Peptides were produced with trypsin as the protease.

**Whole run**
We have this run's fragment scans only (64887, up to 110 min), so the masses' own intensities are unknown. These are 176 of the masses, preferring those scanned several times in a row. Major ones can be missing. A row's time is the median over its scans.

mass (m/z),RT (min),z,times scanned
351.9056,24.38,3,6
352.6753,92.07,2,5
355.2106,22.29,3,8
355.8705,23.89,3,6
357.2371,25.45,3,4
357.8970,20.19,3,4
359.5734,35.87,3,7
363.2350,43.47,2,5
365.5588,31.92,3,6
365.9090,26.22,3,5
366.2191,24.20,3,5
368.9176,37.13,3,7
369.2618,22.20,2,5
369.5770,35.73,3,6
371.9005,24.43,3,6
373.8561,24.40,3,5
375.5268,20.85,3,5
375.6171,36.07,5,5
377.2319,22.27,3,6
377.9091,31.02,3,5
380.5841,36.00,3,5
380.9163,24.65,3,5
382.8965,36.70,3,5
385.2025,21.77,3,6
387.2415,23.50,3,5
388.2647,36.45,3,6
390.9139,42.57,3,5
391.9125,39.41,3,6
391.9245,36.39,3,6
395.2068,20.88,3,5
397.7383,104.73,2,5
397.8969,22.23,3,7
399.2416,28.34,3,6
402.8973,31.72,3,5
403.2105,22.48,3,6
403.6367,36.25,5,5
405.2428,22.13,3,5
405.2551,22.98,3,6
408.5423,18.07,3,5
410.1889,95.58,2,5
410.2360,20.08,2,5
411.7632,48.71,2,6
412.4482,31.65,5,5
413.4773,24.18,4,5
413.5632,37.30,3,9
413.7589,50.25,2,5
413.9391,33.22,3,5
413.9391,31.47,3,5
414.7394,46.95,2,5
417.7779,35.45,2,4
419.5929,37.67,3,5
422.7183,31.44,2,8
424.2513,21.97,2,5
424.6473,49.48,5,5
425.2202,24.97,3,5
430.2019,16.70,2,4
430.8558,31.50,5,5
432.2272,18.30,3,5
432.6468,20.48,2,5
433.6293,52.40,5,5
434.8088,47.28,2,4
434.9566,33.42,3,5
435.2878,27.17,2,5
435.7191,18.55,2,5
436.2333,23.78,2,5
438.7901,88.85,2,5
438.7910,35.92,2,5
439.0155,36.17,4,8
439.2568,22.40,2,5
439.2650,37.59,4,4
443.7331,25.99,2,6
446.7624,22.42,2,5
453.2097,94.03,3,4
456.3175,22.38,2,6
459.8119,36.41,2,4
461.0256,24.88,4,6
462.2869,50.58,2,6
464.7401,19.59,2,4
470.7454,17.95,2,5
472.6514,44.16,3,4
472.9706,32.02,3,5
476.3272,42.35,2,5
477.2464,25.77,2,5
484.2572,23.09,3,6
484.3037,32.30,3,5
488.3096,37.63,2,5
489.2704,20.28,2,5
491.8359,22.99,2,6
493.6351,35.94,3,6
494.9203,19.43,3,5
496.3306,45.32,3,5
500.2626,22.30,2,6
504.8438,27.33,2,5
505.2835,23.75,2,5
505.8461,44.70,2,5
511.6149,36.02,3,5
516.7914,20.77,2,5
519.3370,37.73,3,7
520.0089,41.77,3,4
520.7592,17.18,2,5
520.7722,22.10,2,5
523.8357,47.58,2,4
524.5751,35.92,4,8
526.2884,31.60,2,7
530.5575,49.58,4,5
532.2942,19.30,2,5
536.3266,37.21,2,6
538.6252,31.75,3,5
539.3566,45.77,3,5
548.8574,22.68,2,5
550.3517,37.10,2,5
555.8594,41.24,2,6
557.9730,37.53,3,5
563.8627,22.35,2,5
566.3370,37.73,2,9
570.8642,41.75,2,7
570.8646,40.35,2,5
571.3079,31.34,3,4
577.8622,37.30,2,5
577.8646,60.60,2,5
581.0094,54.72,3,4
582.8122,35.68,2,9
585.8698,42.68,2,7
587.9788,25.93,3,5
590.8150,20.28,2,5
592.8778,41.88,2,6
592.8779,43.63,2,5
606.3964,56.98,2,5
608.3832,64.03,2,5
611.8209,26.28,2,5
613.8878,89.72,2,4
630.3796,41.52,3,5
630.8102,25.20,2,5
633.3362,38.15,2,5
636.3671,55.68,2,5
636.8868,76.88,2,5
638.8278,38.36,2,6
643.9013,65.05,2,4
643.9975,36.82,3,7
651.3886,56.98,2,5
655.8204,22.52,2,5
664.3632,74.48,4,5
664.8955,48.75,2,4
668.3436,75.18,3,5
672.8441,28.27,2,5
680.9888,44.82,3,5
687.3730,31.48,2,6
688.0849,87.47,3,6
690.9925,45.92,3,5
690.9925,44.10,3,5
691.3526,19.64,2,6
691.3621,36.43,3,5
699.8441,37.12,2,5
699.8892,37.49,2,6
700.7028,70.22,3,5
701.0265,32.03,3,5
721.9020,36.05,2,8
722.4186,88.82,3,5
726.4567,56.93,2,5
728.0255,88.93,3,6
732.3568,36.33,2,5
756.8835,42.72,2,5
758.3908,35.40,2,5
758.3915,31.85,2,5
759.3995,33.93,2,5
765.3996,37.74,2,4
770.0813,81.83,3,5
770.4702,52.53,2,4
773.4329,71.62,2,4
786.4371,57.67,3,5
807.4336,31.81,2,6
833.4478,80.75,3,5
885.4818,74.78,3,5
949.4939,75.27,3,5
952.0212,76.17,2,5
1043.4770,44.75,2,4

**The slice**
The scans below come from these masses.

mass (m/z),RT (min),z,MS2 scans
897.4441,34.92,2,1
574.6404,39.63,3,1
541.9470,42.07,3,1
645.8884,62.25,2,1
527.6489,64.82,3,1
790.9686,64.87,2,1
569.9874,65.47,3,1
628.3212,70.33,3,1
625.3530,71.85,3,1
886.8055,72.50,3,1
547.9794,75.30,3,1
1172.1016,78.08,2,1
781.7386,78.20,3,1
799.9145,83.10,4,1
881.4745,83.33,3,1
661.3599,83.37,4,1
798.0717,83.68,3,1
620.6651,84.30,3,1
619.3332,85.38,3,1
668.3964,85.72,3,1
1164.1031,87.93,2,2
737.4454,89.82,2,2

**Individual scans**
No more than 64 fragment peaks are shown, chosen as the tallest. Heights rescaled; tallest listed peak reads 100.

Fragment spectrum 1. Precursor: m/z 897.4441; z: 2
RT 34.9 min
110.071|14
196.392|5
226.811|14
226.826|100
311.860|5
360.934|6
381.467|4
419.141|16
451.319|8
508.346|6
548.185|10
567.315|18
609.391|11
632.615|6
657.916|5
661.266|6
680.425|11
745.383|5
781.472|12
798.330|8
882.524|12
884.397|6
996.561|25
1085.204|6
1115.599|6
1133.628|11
Leading candidate: [Acetyl]-STSDDIHNTTATGK[TMTpro]
Match confidence: 99%
Peak identities:
  996.561 y7
  567.315 y8^2+
  419.141 internal TSDD
  110.071 H immonium
  781.472 y5
  882.524 y6
  609.391 y3
  1133.628 y8
  680.425 y4
  548.185 b5
  451.319 y1
  798.330 b7
  1115.599 y8-18
  508.346 y2
  661.266 b6

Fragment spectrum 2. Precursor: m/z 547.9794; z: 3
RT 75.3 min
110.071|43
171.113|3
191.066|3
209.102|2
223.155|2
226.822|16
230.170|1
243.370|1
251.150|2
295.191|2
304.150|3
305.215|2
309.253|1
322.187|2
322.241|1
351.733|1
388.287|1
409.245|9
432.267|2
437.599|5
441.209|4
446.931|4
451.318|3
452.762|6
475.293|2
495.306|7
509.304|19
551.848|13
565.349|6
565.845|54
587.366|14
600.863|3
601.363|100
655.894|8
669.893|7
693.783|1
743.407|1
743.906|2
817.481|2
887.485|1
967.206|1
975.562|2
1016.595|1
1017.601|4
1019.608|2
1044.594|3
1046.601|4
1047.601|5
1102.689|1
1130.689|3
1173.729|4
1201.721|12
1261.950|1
Leading candidate: [TMTpro]-QRLDSLLAHLGD
Match confidence: 99%
Peak identities:
  601.363 b8^2+
  565.845 b7^2+
  110.071 H immonium
  509.304 b6^2+
  1201.721 b8
  409.245 b4^2+
  669.893 b9^2+
  452.762 b5^2+
  1017.601 b6
  1173.729 a8
  441.209 y4
  171.113 internal LG
  304.150 y3
  1130.689 b7
  191.066 y2
  817.481 b4
  223.155 internal HL-28
  251.150 internal HL
  305.215 intact tag
  295.191 b2^2+
  209.102 internal AH
  322.187 internal LAH
  887.485 b5-17
  1102.689 a7
  351.733 b3^2+

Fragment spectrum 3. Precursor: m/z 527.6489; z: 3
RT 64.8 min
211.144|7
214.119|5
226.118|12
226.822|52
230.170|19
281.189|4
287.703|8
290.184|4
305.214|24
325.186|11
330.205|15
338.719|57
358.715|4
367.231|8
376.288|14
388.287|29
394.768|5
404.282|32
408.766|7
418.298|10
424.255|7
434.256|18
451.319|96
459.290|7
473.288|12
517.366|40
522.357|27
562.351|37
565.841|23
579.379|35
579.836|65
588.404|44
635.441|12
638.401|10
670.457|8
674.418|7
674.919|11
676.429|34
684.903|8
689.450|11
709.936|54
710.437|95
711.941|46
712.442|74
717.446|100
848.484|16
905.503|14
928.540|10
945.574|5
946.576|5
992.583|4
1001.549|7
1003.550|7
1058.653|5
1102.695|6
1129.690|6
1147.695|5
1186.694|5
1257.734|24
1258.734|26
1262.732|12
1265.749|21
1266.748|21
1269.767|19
Leading candidate: [TMTpro]-VLAEMGPQK[TMTpro]
Match confidence: 99%
Peak identities:
  717.446 b4
  451.319 y1
  338.719 y3^2+
  588.404 b3
  517.366 b2
  562.351 y2-17
  579.379 y2
  676.429 y3
  404.282 b1
  305.214 intact tag
  848.484 b5
  330.205 y3-17^2+
  376.288 a1
  905.503 b6
  689.450 a4
  367.231 y4^2+
  358.715 y4-17^2+
Probable co-eluting peptide: [TMTpro]-LRIEELAK[TMTpro] (3+), giving y2 522.357, y3 635.441, b5 945.574, b6 1058.653, b7 1129.690

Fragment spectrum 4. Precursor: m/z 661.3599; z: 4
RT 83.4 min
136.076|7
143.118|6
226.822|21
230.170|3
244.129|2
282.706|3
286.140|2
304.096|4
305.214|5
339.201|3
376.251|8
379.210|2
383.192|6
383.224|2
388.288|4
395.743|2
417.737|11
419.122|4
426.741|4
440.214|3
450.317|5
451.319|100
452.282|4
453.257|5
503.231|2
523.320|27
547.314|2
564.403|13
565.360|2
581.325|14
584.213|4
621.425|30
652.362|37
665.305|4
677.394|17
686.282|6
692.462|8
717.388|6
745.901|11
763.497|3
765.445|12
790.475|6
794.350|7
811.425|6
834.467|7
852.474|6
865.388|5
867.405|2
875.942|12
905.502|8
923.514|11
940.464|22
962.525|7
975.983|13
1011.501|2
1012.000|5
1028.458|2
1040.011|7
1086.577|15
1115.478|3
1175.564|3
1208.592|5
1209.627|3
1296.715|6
Leading candidate: [TMTpro]-FEAISAYPIHGMEEAAGIK[TMTpro]
Match confidence: 99%
Peak identities:
  451.319 y1
  652.362 b3
  621.425 y3
  940.464 b14^2+
  1086.577 b7
  581.325 b2
  564.403 y2
  975.983 b15^2+
  875.942 b13^2+
  765.445 b4
  923.514 b6
  745.901 b11^2+
  905.502 b6-18
  692.462 y4
  1040.011 b17^2+
  136.076 Y immonium
  834.467 b5-18
  717.388 b10^2+
  811.425 b12^2+
  852.474 b5
  1296.715 b9
  305.214 intact tag
  665.305 internal PIHGME
  452.282 b1
  763.497 y5
  282.706 y2^2+
  1011.501 b16^2+

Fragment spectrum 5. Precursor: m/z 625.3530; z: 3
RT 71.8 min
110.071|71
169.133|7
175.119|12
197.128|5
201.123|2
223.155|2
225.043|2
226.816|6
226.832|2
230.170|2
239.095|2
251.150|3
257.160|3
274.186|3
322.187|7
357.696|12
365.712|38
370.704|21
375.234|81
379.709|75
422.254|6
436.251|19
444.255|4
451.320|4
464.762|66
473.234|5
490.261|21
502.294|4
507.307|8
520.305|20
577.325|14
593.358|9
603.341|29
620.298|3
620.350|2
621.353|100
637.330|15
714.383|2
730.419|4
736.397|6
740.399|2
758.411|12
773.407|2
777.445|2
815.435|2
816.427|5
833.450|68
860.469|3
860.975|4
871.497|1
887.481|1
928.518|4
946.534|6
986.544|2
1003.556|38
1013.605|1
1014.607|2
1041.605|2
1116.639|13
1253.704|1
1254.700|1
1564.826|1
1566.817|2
Leading candidate: [TMTpro]-GGTTHLGLPVFN[Deamidated]TVR
Match confidence: 99%
Peak identities:
  621.353 b4
  375.234 y3
  379.709 b5^2+
  110.071 H immonium
  833.450 y7
  464.762 b7^2+
  1003.556 y9
  603.341 b4-18
  490.261 y4
  370.704 b5-18^2+
  520.305 b3
  436.251 b6^2+
  637.330 y5
  1116.639 y10
  758.411 b5
  175.119 y1
  593.358 a4
  169.133 internal PV-28
  946.534 y8
  736.397 y6
  197.128 internal PV
  816.427 y7-17
  473.234 y4-17
  730.419 a5
  928.518 b7
  502.294 b3-18
  251.150 internal HL
  620.298 y5-17
  257.160 y2-17
  274.186 y2
  815.435 y7-18
  740.399 b5-18
  223.155 internal HL-28
  1041.605 b8
  201.123 internal TV
  1014.607 a8 isotope
  871.497 b6
  1254.700 y11 isotope
  1013.605 a8
  1253.704 y11

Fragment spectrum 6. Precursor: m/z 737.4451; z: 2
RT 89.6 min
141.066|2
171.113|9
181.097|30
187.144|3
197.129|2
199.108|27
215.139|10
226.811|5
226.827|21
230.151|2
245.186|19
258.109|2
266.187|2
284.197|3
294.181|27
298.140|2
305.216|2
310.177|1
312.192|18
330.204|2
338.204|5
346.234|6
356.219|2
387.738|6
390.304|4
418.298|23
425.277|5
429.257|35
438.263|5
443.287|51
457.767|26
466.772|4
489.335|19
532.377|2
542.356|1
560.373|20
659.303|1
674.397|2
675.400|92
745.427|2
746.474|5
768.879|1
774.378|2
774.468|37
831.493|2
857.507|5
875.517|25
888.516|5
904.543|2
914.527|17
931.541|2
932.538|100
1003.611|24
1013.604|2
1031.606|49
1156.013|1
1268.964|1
Leading candidate: [TMTpro]-LAADVTGVPTLL
Match confidence: 99%
Peak identities:
  932.538 b7
  675.400 b4
  443.287 y4
  1031.606 b8
  774.468 b5
  181.097 internal PT-18
  294.181 internal PTL-18
  199.108 internal PT
  875.517 b6
  1003.611 a8
  418.298 b1
  560.373 b3
  489.335 b2
  245.186 y2
  312.192 internal PTL
  914.527 y9
  215.139 internal TL
  171.113 internal PT-28
  346.234 y3
  425.277 y4-18
  746.474 a5
  857.507 b6-18
  390.304 a1
  187.144 internal TL-28
  305.216 intact tag
  197.129 internal VP
  1013.604 b8-18
  258.109 internal AAD
  904.543 a7
  532.377 a3
  542.356 y5

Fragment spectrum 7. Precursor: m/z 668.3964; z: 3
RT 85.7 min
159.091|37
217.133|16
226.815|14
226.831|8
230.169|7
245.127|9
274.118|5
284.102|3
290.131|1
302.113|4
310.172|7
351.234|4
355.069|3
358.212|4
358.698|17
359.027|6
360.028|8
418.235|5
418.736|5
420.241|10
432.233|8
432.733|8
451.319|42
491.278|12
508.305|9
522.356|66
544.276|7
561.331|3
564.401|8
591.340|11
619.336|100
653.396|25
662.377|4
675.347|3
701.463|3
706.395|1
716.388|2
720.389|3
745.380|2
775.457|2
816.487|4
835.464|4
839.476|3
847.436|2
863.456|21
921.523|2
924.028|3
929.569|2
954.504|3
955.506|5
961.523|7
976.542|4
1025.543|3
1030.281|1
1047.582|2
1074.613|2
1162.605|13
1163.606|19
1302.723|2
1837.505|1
Leading candidate: [TMTpro]-ANATLGEIIN[Deamidated]HLK[TMTpro]
Match confidence: 90%
Peak identities:
  451.319 y1
  564.401 y2
  961.523 b7
  816.487 y4
  662.377 b4
  351.234 y3^2+
  701.463 y3
  720.389 b11^2+
  561.331 b3
  775.457 b5
  1302.723 b10
  1074.613 b8
  929.569 y5

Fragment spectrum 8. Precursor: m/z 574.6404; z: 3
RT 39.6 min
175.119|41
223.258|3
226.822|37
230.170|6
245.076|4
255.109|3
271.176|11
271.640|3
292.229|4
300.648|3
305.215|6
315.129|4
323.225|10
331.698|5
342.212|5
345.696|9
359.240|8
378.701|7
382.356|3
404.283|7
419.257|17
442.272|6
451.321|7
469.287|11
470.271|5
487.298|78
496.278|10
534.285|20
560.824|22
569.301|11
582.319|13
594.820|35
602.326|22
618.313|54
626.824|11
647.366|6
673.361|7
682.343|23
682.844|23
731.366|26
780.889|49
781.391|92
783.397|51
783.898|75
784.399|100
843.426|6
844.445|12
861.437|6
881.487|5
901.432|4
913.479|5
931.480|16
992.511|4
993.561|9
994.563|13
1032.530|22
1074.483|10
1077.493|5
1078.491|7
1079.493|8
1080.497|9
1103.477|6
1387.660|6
Leading candidate: [TMTpro]-NDRTSIEDQALR
Match confidence: 99%
Peak identities:
  487.298 y4
  618.313 b8^2+
  175.119 y1
  594.820 y10^2+
  731.366 y6
  682.844 b9^2+ isotope
  682.343 b9^2+
  1032.530 y9
  602.326 y5
  534.285 b2
  419.257 b1
  931.480 y8
  844.445 y7
  271.176 y2-17
  469.287 y4-18
  496.278 b6^2+
  345.696 b3^2+
  359.240 y3
  673.361 b3-17
  305.215 intact tag
  861.437 b5-17
  342.212 y3-17
  913.479 y8-18
  470.271 y4-17
  315.129 internal DQA

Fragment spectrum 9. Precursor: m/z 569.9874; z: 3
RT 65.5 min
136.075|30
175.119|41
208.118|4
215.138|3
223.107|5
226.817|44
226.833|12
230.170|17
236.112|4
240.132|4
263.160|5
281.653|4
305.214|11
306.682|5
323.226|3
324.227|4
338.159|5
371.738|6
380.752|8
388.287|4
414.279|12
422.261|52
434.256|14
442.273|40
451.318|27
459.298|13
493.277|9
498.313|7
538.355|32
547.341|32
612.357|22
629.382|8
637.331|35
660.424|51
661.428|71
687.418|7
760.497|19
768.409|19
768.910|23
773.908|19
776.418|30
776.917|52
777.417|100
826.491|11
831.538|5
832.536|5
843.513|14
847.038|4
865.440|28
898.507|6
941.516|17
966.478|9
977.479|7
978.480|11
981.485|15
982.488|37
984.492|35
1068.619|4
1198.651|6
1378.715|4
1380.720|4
Leading candidate: [TMTpro]-GMSGLDTLNALRR
Match confidence: 99%
Peak identities:
  422.261 y7^2+
  175.119 y1
  637.331 b4
  865.440 b6
  612.357 y5-17
  941.516 y8-17
  843.513 y7
  305.214 intact tag
  826.491 y7-17
  493.277 b2
  966.478 b7
  629.382 y5
  498.313 y4-17
  1198.651 y11-17
  371.738 y6^2+
  306.682 y5-17^2+

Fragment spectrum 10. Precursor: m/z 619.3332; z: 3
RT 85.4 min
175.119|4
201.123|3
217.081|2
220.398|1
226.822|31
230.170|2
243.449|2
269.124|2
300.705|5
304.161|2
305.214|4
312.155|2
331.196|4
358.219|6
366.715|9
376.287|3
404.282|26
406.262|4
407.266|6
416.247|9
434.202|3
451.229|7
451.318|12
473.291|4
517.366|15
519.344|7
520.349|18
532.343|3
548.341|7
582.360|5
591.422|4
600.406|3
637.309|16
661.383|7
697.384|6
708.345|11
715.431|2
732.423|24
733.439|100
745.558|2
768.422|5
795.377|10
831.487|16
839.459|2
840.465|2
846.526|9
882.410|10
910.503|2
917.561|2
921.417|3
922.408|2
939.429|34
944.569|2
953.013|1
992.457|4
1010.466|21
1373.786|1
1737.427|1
Leading candidate: [TMTpro]-VITDIAGSSAWFER
Match confidence: 99%
Peak identities:
  733.439 b4
  939.429 y8
  404.282 b1
  1010.466 y9
  637.309 y4
  517.366 b2
  708.345 y5
  795.377 y6
  882.410 y7
  846.526 b5
  451.229 y3
  175.119 y1
  992.457 y9-18
  305.214 intact tag
  600.406 b3-18
  921.417 y8-18
  434.202 y3-17
  376.287 a1
  715.431 b4-18
  217.081 internal TD
  922.408 y8-17
  917.561 b6
  304.161 y2

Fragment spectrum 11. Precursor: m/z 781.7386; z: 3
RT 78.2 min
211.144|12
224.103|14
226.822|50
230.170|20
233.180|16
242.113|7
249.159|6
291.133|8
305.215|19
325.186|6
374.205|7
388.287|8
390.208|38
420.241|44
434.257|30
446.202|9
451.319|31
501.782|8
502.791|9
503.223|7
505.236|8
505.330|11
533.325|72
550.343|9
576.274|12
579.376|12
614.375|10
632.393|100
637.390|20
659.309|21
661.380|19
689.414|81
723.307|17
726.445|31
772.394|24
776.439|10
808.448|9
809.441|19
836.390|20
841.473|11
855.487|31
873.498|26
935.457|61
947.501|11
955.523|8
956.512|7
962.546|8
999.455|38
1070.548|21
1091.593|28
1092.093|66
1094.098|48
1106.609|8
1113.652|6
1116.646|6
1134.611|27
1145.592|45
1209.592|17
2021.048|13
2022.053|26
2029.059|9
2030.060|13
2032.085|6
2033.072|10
Leading candidate: [TMTpro]-EVVGPSFNPIYIM[Oxidation]ADSGAR
Match confidence: 99%
Peak identities:
  632.393 b3
  689.414 b4
  533.325 b2
  935.457 y9-64
  1145.592 y11-64
  390.208 y4
  999.455 y9
  855.487 b6-18
  434.257 b1
  1134.611 b8
  873.498 b6
  772.394 y8-64
  659.309 y7-64
  836.390 y8
  305.215 intact tag
  723.307 y7
  1209.592 y11
  224.103 internal GPS-18
  576.274 y6
  505.330 a2
  446.202 internal PSFN
  1106.609 a8
  505.236 y5
  242.113 internal GPS
  374.205 internal PIY
  325.186 internal NPI
Probable co-eluting peptide: [TMTpro]-DIQFFDK[TMTpro]DFQK[TMTpro] (3+), giving y1 451.319, y2 579.376, b3 661.380, y3 726.445, b4 808.448, y4 841.473, b5 955.523, b6 1070.548

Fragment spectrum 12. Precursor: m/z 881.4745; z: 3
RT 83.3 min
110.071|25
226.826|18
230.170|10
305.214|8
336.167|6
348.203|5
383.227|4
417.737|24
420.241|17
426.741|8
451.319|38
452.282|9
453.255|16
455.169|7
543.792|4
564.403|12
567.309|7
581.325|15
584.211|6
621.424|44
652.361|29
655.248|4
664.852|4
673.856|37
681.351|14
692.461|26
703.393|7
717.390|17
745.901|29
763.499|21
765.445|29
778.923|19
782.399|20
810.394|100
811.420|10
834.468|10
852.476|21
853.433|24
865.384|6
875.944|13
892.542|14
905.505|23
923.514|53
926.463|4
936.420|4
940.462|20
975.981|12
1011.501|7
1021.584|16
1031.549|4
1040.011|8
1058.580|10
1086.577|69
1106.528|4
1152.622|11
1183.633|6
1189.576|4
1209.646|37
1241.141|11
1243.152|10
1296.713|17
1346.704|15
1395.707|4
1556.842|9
Same neutral mass as scan 4, in a different charge state and at about the same time. The peaks in common include scan 4's b15^2+, b16^2+, b17^2+, y1, y2, y3, y4 and y5.
Leading candidate: [TMTpro]-FEAISAYPIHGMEEAAGIK[TMTpro]
Match confidence: 99%
Peak identities:
  1086.577 b7
  923.514 b6
  621.424 y3
  451.319 y1
  673.856 y10^2+
  1209.646 y9
  765.445 b4
  745.901 b11^2+
  652.361 b3
  692.461 y4
  110.071 H immonium
  905.505 b6-18
  852.476 b5
  763.499 y5
  940.462 b14^2+
  778.923 y12^2+
  1296.713 b9
  717.390 b10^2+
  1021.584 y7
  581.325 b2
  1346.704 y10
  892.542 y6
  875.944 b13^2+
  975.981 b15^2+
  564.403 y2
  1152.622 y8
  1058.580 a7
  811.420 b12^2+
  834.468 b5-18
  452.282 b1
  1556.842 y12
  305.214 intact tag
  1040.011 b17^2+
  455.169 internal HGME
  1011.501 b16^2+
  1183.633 b8
  348.203 internal PIH
  664.852 y10-18^2+
  1031.549 y17^2+

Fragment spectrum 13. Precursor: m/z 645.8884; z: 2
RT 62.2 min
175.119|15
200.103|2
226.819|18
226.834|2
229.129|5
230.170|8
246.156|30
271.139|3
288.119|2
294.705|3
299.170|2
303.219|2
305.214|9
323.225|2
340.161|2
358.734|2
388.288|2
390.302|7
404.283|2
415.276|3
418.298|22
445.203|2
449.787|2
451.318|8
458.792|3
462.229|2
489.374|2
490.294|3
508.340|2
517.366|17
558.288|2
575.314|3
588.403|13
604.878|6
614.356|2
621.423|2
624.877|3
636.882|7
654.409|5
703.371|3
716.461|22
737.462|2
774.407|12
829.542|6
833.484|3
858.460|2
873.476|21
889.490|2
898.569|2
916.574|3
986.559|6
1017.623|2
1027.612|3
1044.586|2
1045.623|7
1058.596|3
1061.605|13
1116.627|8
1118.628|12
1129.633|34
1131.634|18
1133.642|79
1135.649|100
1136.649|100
Leading candidate: [TMTpro]-LVAQLSEAR
Match confidence: 99%
Peak identities:
  246.156 y2
  716.461 b4
  418.298 b1
  873.476 y8
  517.366 b2
  175.119 y1
  588.403 b3
  774.407 y7
  305.214 intact tag
  636.882 p-18^2+
  1045.623 b7
  390.302 a1
  829.542 b5
  229.129 y2-17
  575.314 y5
  1027.612 b7-18
  916.574 b6
  703.371 y6
  558.288 y5-17
  445.203 y4-17
  898.569 b6-18
  462.229 y4
  1017.623 a7
  288.119 internal SEA
  489.374 a2
  299.170 internal VAQ

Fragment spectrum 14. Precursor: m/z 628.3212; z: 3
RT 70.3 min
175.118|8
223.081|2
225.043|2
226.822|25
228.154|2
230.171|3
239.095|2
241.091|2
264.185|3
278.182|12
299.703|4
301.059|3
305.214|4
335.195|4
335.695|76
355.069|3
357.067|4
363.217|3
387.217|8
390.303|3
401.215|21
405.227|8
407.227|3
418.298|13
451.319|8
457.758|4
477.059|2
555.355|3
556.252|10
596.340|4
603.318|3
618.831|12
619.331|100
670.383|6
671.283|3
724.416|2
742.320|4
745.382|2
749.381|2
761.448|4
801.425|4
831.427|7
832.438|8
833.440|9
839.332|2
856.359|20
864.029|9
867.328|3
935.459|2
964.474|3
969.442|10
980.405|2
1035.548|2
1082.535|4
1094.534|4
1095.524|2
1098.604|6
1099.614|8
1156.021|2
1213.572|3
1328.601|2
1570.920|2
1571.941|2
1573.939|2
Leading candidate: [TMTpro]-IHDMLINADSMYR
Match confidence: 99%
Peak identities:
  335.695 b3^2+
  401.215 b4^2+
  856.359 y7
  418.298 b1
  278.182 b2^2+
  556.252 y4
  969.442 y8
  175.118 y1
  670.383 b3
  457.758 b5^2+
  1082.535 y9
  742.320 y6
  801.425 b4
  305.214 intact tag
  671.283 y5
  390.303 a1
  1213.572 y10
  555.355 b2
  839.332 y7-17
  1328.601 y11

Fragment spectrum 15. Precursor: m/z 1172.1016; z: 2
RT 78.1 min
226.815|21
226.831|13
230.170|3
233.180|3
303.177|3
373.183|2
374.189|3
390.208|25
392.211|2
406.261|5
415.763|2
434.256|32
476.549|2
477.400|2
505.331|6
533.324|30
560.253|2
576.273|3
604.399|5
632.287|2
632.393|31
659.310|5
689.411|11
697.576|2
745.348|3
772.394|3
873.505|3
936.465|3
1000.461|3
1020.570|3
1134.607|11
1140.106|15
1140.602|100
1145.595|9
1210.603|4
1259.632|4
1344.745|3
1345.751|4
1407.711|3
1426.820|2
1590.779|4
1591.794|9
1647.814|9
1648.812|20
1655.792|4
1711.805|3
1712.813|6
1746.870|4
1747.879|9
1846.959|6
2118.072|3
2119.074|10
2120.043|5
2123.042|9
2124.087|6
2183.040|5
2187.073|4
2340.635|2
Same neutral mass as scan 11, at another charge and at about the same time. Recurring here: that scan's b1, b2, b3, b4, b6, b8, y4 and y6.
Leading candidate: [TMTpro]-EVVGPSFNPIYIM[Oxidation]ADSGAR
Match confidence: 99%
Peak identities:
  434.256 b1
  632.393 b3
  533.324 b2
  390.208 y4
  1140.106 p-64^2+
  689.411 b4
  1134.607 b8
  1647.814 y16-64
  1145.595 y11-64
  505.331 a2
  1712.813 y16 isotope
  659.310 y7-64
  604.399 a3
  406.261 a1
  1590.779 y15-64
  1746.870 y17-64
  1259.632 y12-64
  1345.751 b10 isotope
  873.505 b6
  772.394 y8-64
  303.177 y3
  1711.805 y16
  1020.570 b7
  576.273 y6
  1344.745 b10
  373.183 y4-17

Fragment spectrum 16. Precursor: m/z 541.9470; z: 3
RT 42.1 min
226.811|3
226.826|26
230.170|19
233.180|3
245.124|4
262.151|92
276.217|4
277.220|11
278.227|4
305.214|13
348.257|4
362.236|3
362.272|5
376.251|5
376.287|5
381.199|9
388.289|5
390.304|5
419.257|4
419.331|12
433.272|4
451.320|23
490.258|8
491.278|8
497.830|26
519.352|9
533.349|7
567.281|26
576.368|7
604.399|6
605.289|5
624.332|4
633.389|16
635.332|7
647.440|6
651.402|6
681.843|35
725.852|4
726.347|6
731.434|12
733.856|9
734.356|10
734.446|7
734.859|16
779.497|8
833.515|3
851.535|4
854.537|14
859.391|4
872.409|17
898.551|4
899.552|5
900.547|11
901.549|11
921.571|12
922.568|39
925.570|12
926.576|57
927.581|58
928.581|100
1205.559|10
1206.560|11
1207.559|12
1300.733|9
Leading candidate: [TMTpro]-ADGSLDRDLDSR
Match confidence: 99%
Peak identities:
  262.151 y2
  681.843 b10^2+
  567.281 y10^2+
  305.214 intact tag
  381.199 y6^2+
  491.278 b2
  490.258 y4
  635.332 b4
  605.289 y5
  376.251 b1
  859.391 y7-17
  348.257 a1
  245.124 y2-17
  624.332 b9^2+

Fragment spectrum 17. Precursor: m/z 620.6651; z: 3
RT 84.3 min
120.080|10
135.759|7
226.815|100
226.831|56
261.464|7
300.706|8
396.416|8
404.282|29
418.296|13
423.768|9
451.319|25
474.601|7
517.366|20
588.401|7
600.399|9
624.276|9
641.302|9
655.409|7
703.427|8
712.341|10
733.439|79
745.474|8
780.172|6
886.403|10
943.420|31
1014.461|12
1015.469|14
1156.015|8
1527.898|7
Against scan 10, this peptide measures about 4.00 Da heavier. Recurring here: scan 10's b1, b2 and b4. Moved by the same mass: scan 10's y4 to 641.302, y5 to 712.341, y7 to 886.403, y8 to 943.420, y9 to 1014.461.
Leading candidate: [TMTpro]-VITDIAGSSAW[Trp->Kynurenin]FER
Match confidence: 85%
Alternative assignments: other (prob. 15%)
Peak identities:
  733.439 b4
  943.420 y8
  404.282 b1
  517.366 b2
  1015.469 y9 isotope
  1014.461 y9
  886.403 y7
  712.341 y5
  120.080 F immonium
  600.399 b3-18
  641.302 y4
  624.276 y4-17

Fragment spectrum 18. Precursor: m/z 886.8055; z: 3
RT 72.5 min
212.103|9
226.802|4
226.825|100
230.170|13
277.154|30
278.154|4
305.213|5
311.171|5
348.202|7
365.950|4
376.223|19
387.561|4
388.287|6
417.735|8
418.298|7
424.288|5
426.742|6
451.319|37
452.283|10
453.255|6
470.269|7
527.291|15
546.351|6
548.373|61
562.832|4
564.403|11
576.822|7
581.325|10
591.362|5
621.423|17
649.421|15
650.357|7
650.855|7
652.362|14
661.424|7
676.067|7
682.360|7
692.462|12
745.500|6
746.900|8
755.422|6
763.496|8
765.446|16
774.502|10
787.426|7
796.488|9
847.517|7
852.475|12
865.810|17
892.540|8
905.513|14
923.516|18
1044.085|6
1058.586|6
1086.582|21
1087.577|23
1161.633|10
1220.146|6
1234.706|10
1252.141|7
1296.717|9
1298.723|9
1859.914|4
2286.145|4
Against scan 4, the neutral mass is about 15.98 Da heavier. Recurring here: scan 4's b6, b7, b9, y1, y2, y3, y4 and y5.
Leading candidate: [TMTpro]-FEAISAYPIHGM[Oxidation]EEAAGIK[TMTpro]
Match confidence: 99%
Peak identities:
  451.319 y1
  1087.577 b7 isotope
  1086.582 b7
  923.516 b6
  621.423 y3
  765.446 b4
  652.362 b3
  905.513 b6-18
  692.462 y4
  852.475 b5
  564.403 y2
  581.325 b2
  452.283 b1
  1296.717 b9
  763.496 y5
  892.540 y6
  348.202 internal PIH
  1058.586 a7
  305.213 intact tag
  424.288 a1

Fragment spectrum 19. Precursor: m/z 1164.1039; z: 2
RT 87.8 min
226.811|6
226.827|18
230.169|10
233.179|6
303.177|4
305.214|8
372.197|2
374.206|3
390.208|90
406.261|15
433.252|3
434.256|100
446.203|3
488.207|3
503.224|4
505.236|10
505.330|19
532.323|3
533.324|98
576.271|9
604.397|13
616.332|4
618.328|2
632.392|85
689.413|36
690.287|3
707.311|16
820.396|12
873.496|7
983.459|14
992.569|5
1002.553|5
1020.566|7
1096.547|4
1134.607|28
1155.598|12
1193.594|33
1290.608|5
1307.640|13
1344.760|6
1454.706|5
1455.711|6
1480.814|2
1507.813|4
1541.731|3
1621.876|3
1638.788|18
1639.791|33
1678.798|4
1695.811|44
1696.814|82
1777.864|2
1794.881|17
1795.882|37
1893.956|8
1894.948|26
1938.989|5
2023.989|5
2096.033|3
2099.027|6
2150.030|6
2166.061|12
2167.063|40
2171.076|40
Against scan 15, this peptide measures about 16.00 Da lighter. The peaks in common include that scan's b3, b4, b6, b7, b8, y3, y4 and y6. Moved by the same mass: scan 15's y16 to 1695.811.
Leading candidate: [TMTpro]-EVVGPSFNPIYIMADSGAR
Match confidence: 99%
Peak identities:
  434.256 b1
  533.324 b2
  390.208 y4
  632.392 b3
  1696.814 y16 isotope
  1695.811 y16
  689.413 b4
  1193.594 y11
  1639.791 y15 isotope
  1134.607 b8
  505.330 a2
  1638.788 y15
  1794.881 y17
  707.311 y7
  406.261 a1
  983.459 y9
  604.397 a3
  1307.640 y12
  1155.598 p-17^2+
  820.396 y8
  505.236 y5
  576.271 y6
  305.214 intact tag
  1893.956 y18
  1020.566 b7
  873.496 b6
  1455.711 y13 isotope
  992.569 a7
  1454.706 y13
  1290.608 y12-17
  1002.553 b7-18
  1678.798 y16-17
  1507.813 b11
  1096.547 y10
  303.177 y3
  446.203 internal PSFN
  1541.731 y14
  690.287 y7-17
  374.206 internal PIY
  488.207 y5-17
  1777.864 y17-17
  372.197 y4-18
  618.328 internal PIYIM

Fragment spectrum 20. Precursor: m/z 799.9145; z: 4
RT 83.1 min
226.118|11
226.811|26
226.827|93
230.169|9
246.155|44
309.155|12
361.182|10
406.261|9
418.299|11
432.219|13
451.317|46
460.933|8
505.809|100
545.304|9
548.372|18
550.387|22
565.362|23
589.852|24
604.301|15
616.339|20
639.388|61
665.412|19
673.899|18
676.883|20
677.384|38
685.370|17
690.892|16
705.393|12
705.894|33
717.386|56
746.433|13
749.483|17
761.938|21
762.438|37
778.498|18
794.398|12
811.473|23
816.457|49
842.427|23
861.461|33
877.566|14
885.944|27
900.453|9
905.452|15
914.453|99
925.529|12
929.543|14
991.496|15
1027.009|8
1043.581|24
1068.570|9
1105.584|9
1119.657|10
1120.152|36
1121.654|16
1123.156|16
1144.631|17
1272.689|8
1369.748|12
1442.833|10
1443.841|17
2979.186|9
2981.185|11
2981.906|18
Leading candidate: no confident match

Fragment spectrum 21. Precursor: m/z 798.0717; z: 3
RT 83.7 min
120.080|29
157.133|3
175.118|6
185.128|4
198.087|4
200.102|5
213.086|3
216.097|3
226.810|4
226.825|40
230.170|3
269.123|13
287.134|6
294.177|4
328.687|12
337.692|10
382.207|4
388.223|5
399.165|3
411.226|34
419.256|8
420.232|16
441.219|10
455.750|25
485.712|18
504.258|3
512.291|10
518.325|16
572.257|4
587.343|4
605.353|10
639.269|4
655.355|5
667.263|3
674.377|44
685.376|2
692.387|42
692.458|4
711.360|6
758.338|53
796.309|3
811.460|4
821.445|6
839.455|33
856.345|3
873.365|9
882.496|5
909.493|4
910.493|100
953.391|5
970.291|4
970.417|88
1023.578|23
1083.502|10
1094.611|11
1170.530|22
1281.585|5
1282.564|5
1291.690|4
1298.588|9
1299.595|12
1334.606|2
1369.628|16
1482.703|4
Leading candidate: [TMTpro]-NVSSFAIAQSIPDWMHER
Match confidence: 99%
Peak identities:
  910.493 b6
  970.417 y7
  758.338 y5
  674.377 b4-18
  692.387 b4
  839.455 b5
  120.080 F immonium
  1023.578 b7
  1170.530 y9
  485.712 y7^2+
  518.325 b2
  1369.628 y11
  1299.595 y10 isotope
  1094.611 b8
  605.353 b3
  441.219 y3
  1083.502 y8
  1298.588 y10
  873.365 y6
  419.256 b1
  287.134 y2-17
  175.118 y1
  821.445 b5-18
  200.102 internal AQ
  953.391 y7-17
  882.496 a6
  811.460 a5
  1291.690 b10-18
  198.087 internal QS-18
  1482.703 y12
  572.257 y4
  185.128 internal AI
  587.343 b3-18
  796.309 internal PDWMHE
  213.086 internal PD
  157.133 internal AI-28
  399.165 internal PDW
  667.263 internal PDWMH
  216.097 internal QS
  856.345 y6-17

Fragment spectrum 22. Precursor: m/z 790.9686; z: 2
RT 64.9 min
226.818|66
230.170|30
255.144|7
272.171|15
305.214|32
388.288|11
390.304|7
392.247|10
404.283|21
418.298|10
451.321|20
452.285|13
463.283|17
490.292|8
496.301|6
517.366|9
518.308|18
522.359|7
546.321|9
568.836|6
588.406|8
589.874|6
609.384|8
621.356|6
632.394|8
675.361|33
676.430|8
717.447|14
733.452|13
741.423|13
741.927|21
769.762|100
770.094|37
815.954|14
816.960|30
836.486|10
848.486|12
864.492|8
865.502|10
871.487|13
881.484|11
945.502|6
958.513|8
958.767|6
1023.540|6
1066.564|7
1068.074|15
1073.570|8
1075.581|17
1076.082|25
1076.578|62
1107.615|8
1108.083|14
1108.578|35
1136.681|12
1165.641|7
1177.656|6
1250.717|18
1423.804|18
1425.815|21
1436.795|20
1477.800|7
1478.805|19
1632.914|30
The same neutral mass as scan 3, at another charge and at about the same time. Recurring here: that scan's b1, b2, b3, b4, b5, y1 and y3.
Leading candidate: [TMTpro]-VLAEMGPQK[TMTpro]
Match confidence: 90%
Peak identities:
  305.214 intact tag
  404.283 b1
  451.321 y1
  717.447 b4
  733.452 y4
  848.486 b5
  517.366 b2
  864.492 y5
  676.430 y3
  588.406 b3
  1177.656 y8
Probable co-eluting peptide: [TMTpro]-SAM[Oxidation]EPVWNGK[TMTpro]EFVPR (3+), giving y2 272.171, b2 463.283, y4 518.308, y7 1136.681, y8 1250.717, y9 1436.795, y11 1632.914

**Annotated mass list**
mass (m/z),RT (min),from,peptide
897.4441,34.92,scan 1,[Acetyl]-STSDDIHNTTATGK[TMTpro]
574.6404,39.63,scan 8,[TMTpro]-NDRTSIEDQALR
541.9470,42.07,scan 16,[TMTpro]-ADGSLDRDLDSR
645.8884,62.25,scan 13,[TMTpro]-LVAQLSEAR
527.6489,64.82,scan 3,[TMTpro]-VLAEMGPQK[TMTpro]
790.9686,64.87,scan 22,[TMTpro]-VLAEMGPQK[TMTpro]
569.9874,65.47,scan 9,[TMTpro]-GMSGLDTLNALRR
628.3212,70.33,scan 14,[TMTpro]-IHDMLINADSMYR
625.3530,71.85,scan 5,[TMTpro]-GGTTHLGLPVFN[Deamidated]TVR
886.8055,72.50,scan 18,[TMTpro]-FEAISAYPIHGM[Oxidation]EEAAGIK[TMTpro]
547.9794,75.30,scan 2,[TMTpro]-QRLDSLLAHLGD
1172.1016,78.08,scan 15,[TMTpro]-EVVGPSFNPIYIM[Oxidation]ADSGAR
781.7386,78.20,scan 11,[TMTpro]-EVVGPSFNPIYIM[Oxidation]ADSGAR
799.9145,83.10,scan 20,unassigned
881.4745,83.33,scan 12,[TMTpro]-FEAISAYPIHGMEEAAGIK[TMTpro]
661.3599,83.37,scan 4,[TMTpro]-FEAISAYPIHGMEEAAGIK[TMTpro]
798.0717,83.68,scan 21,[TMTpro]-NVSSFAIAQSIPDWMHER
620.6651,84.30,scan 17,[TMTpro]-VITDIAGSSAW[Trp->Kynurenin]FER
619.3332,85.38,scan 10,[TMTpro]-VITDIAGSSAWFER
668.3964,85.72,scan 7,[TMTpro]-ANATLGEIIN[Deamidated]HLK[TMTpro]
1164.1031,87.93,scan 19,[TMTpro]-EVVGPSFNPIYIMADSGAR
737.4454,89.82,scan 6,[TMTpro]-LAADVTGVPTLL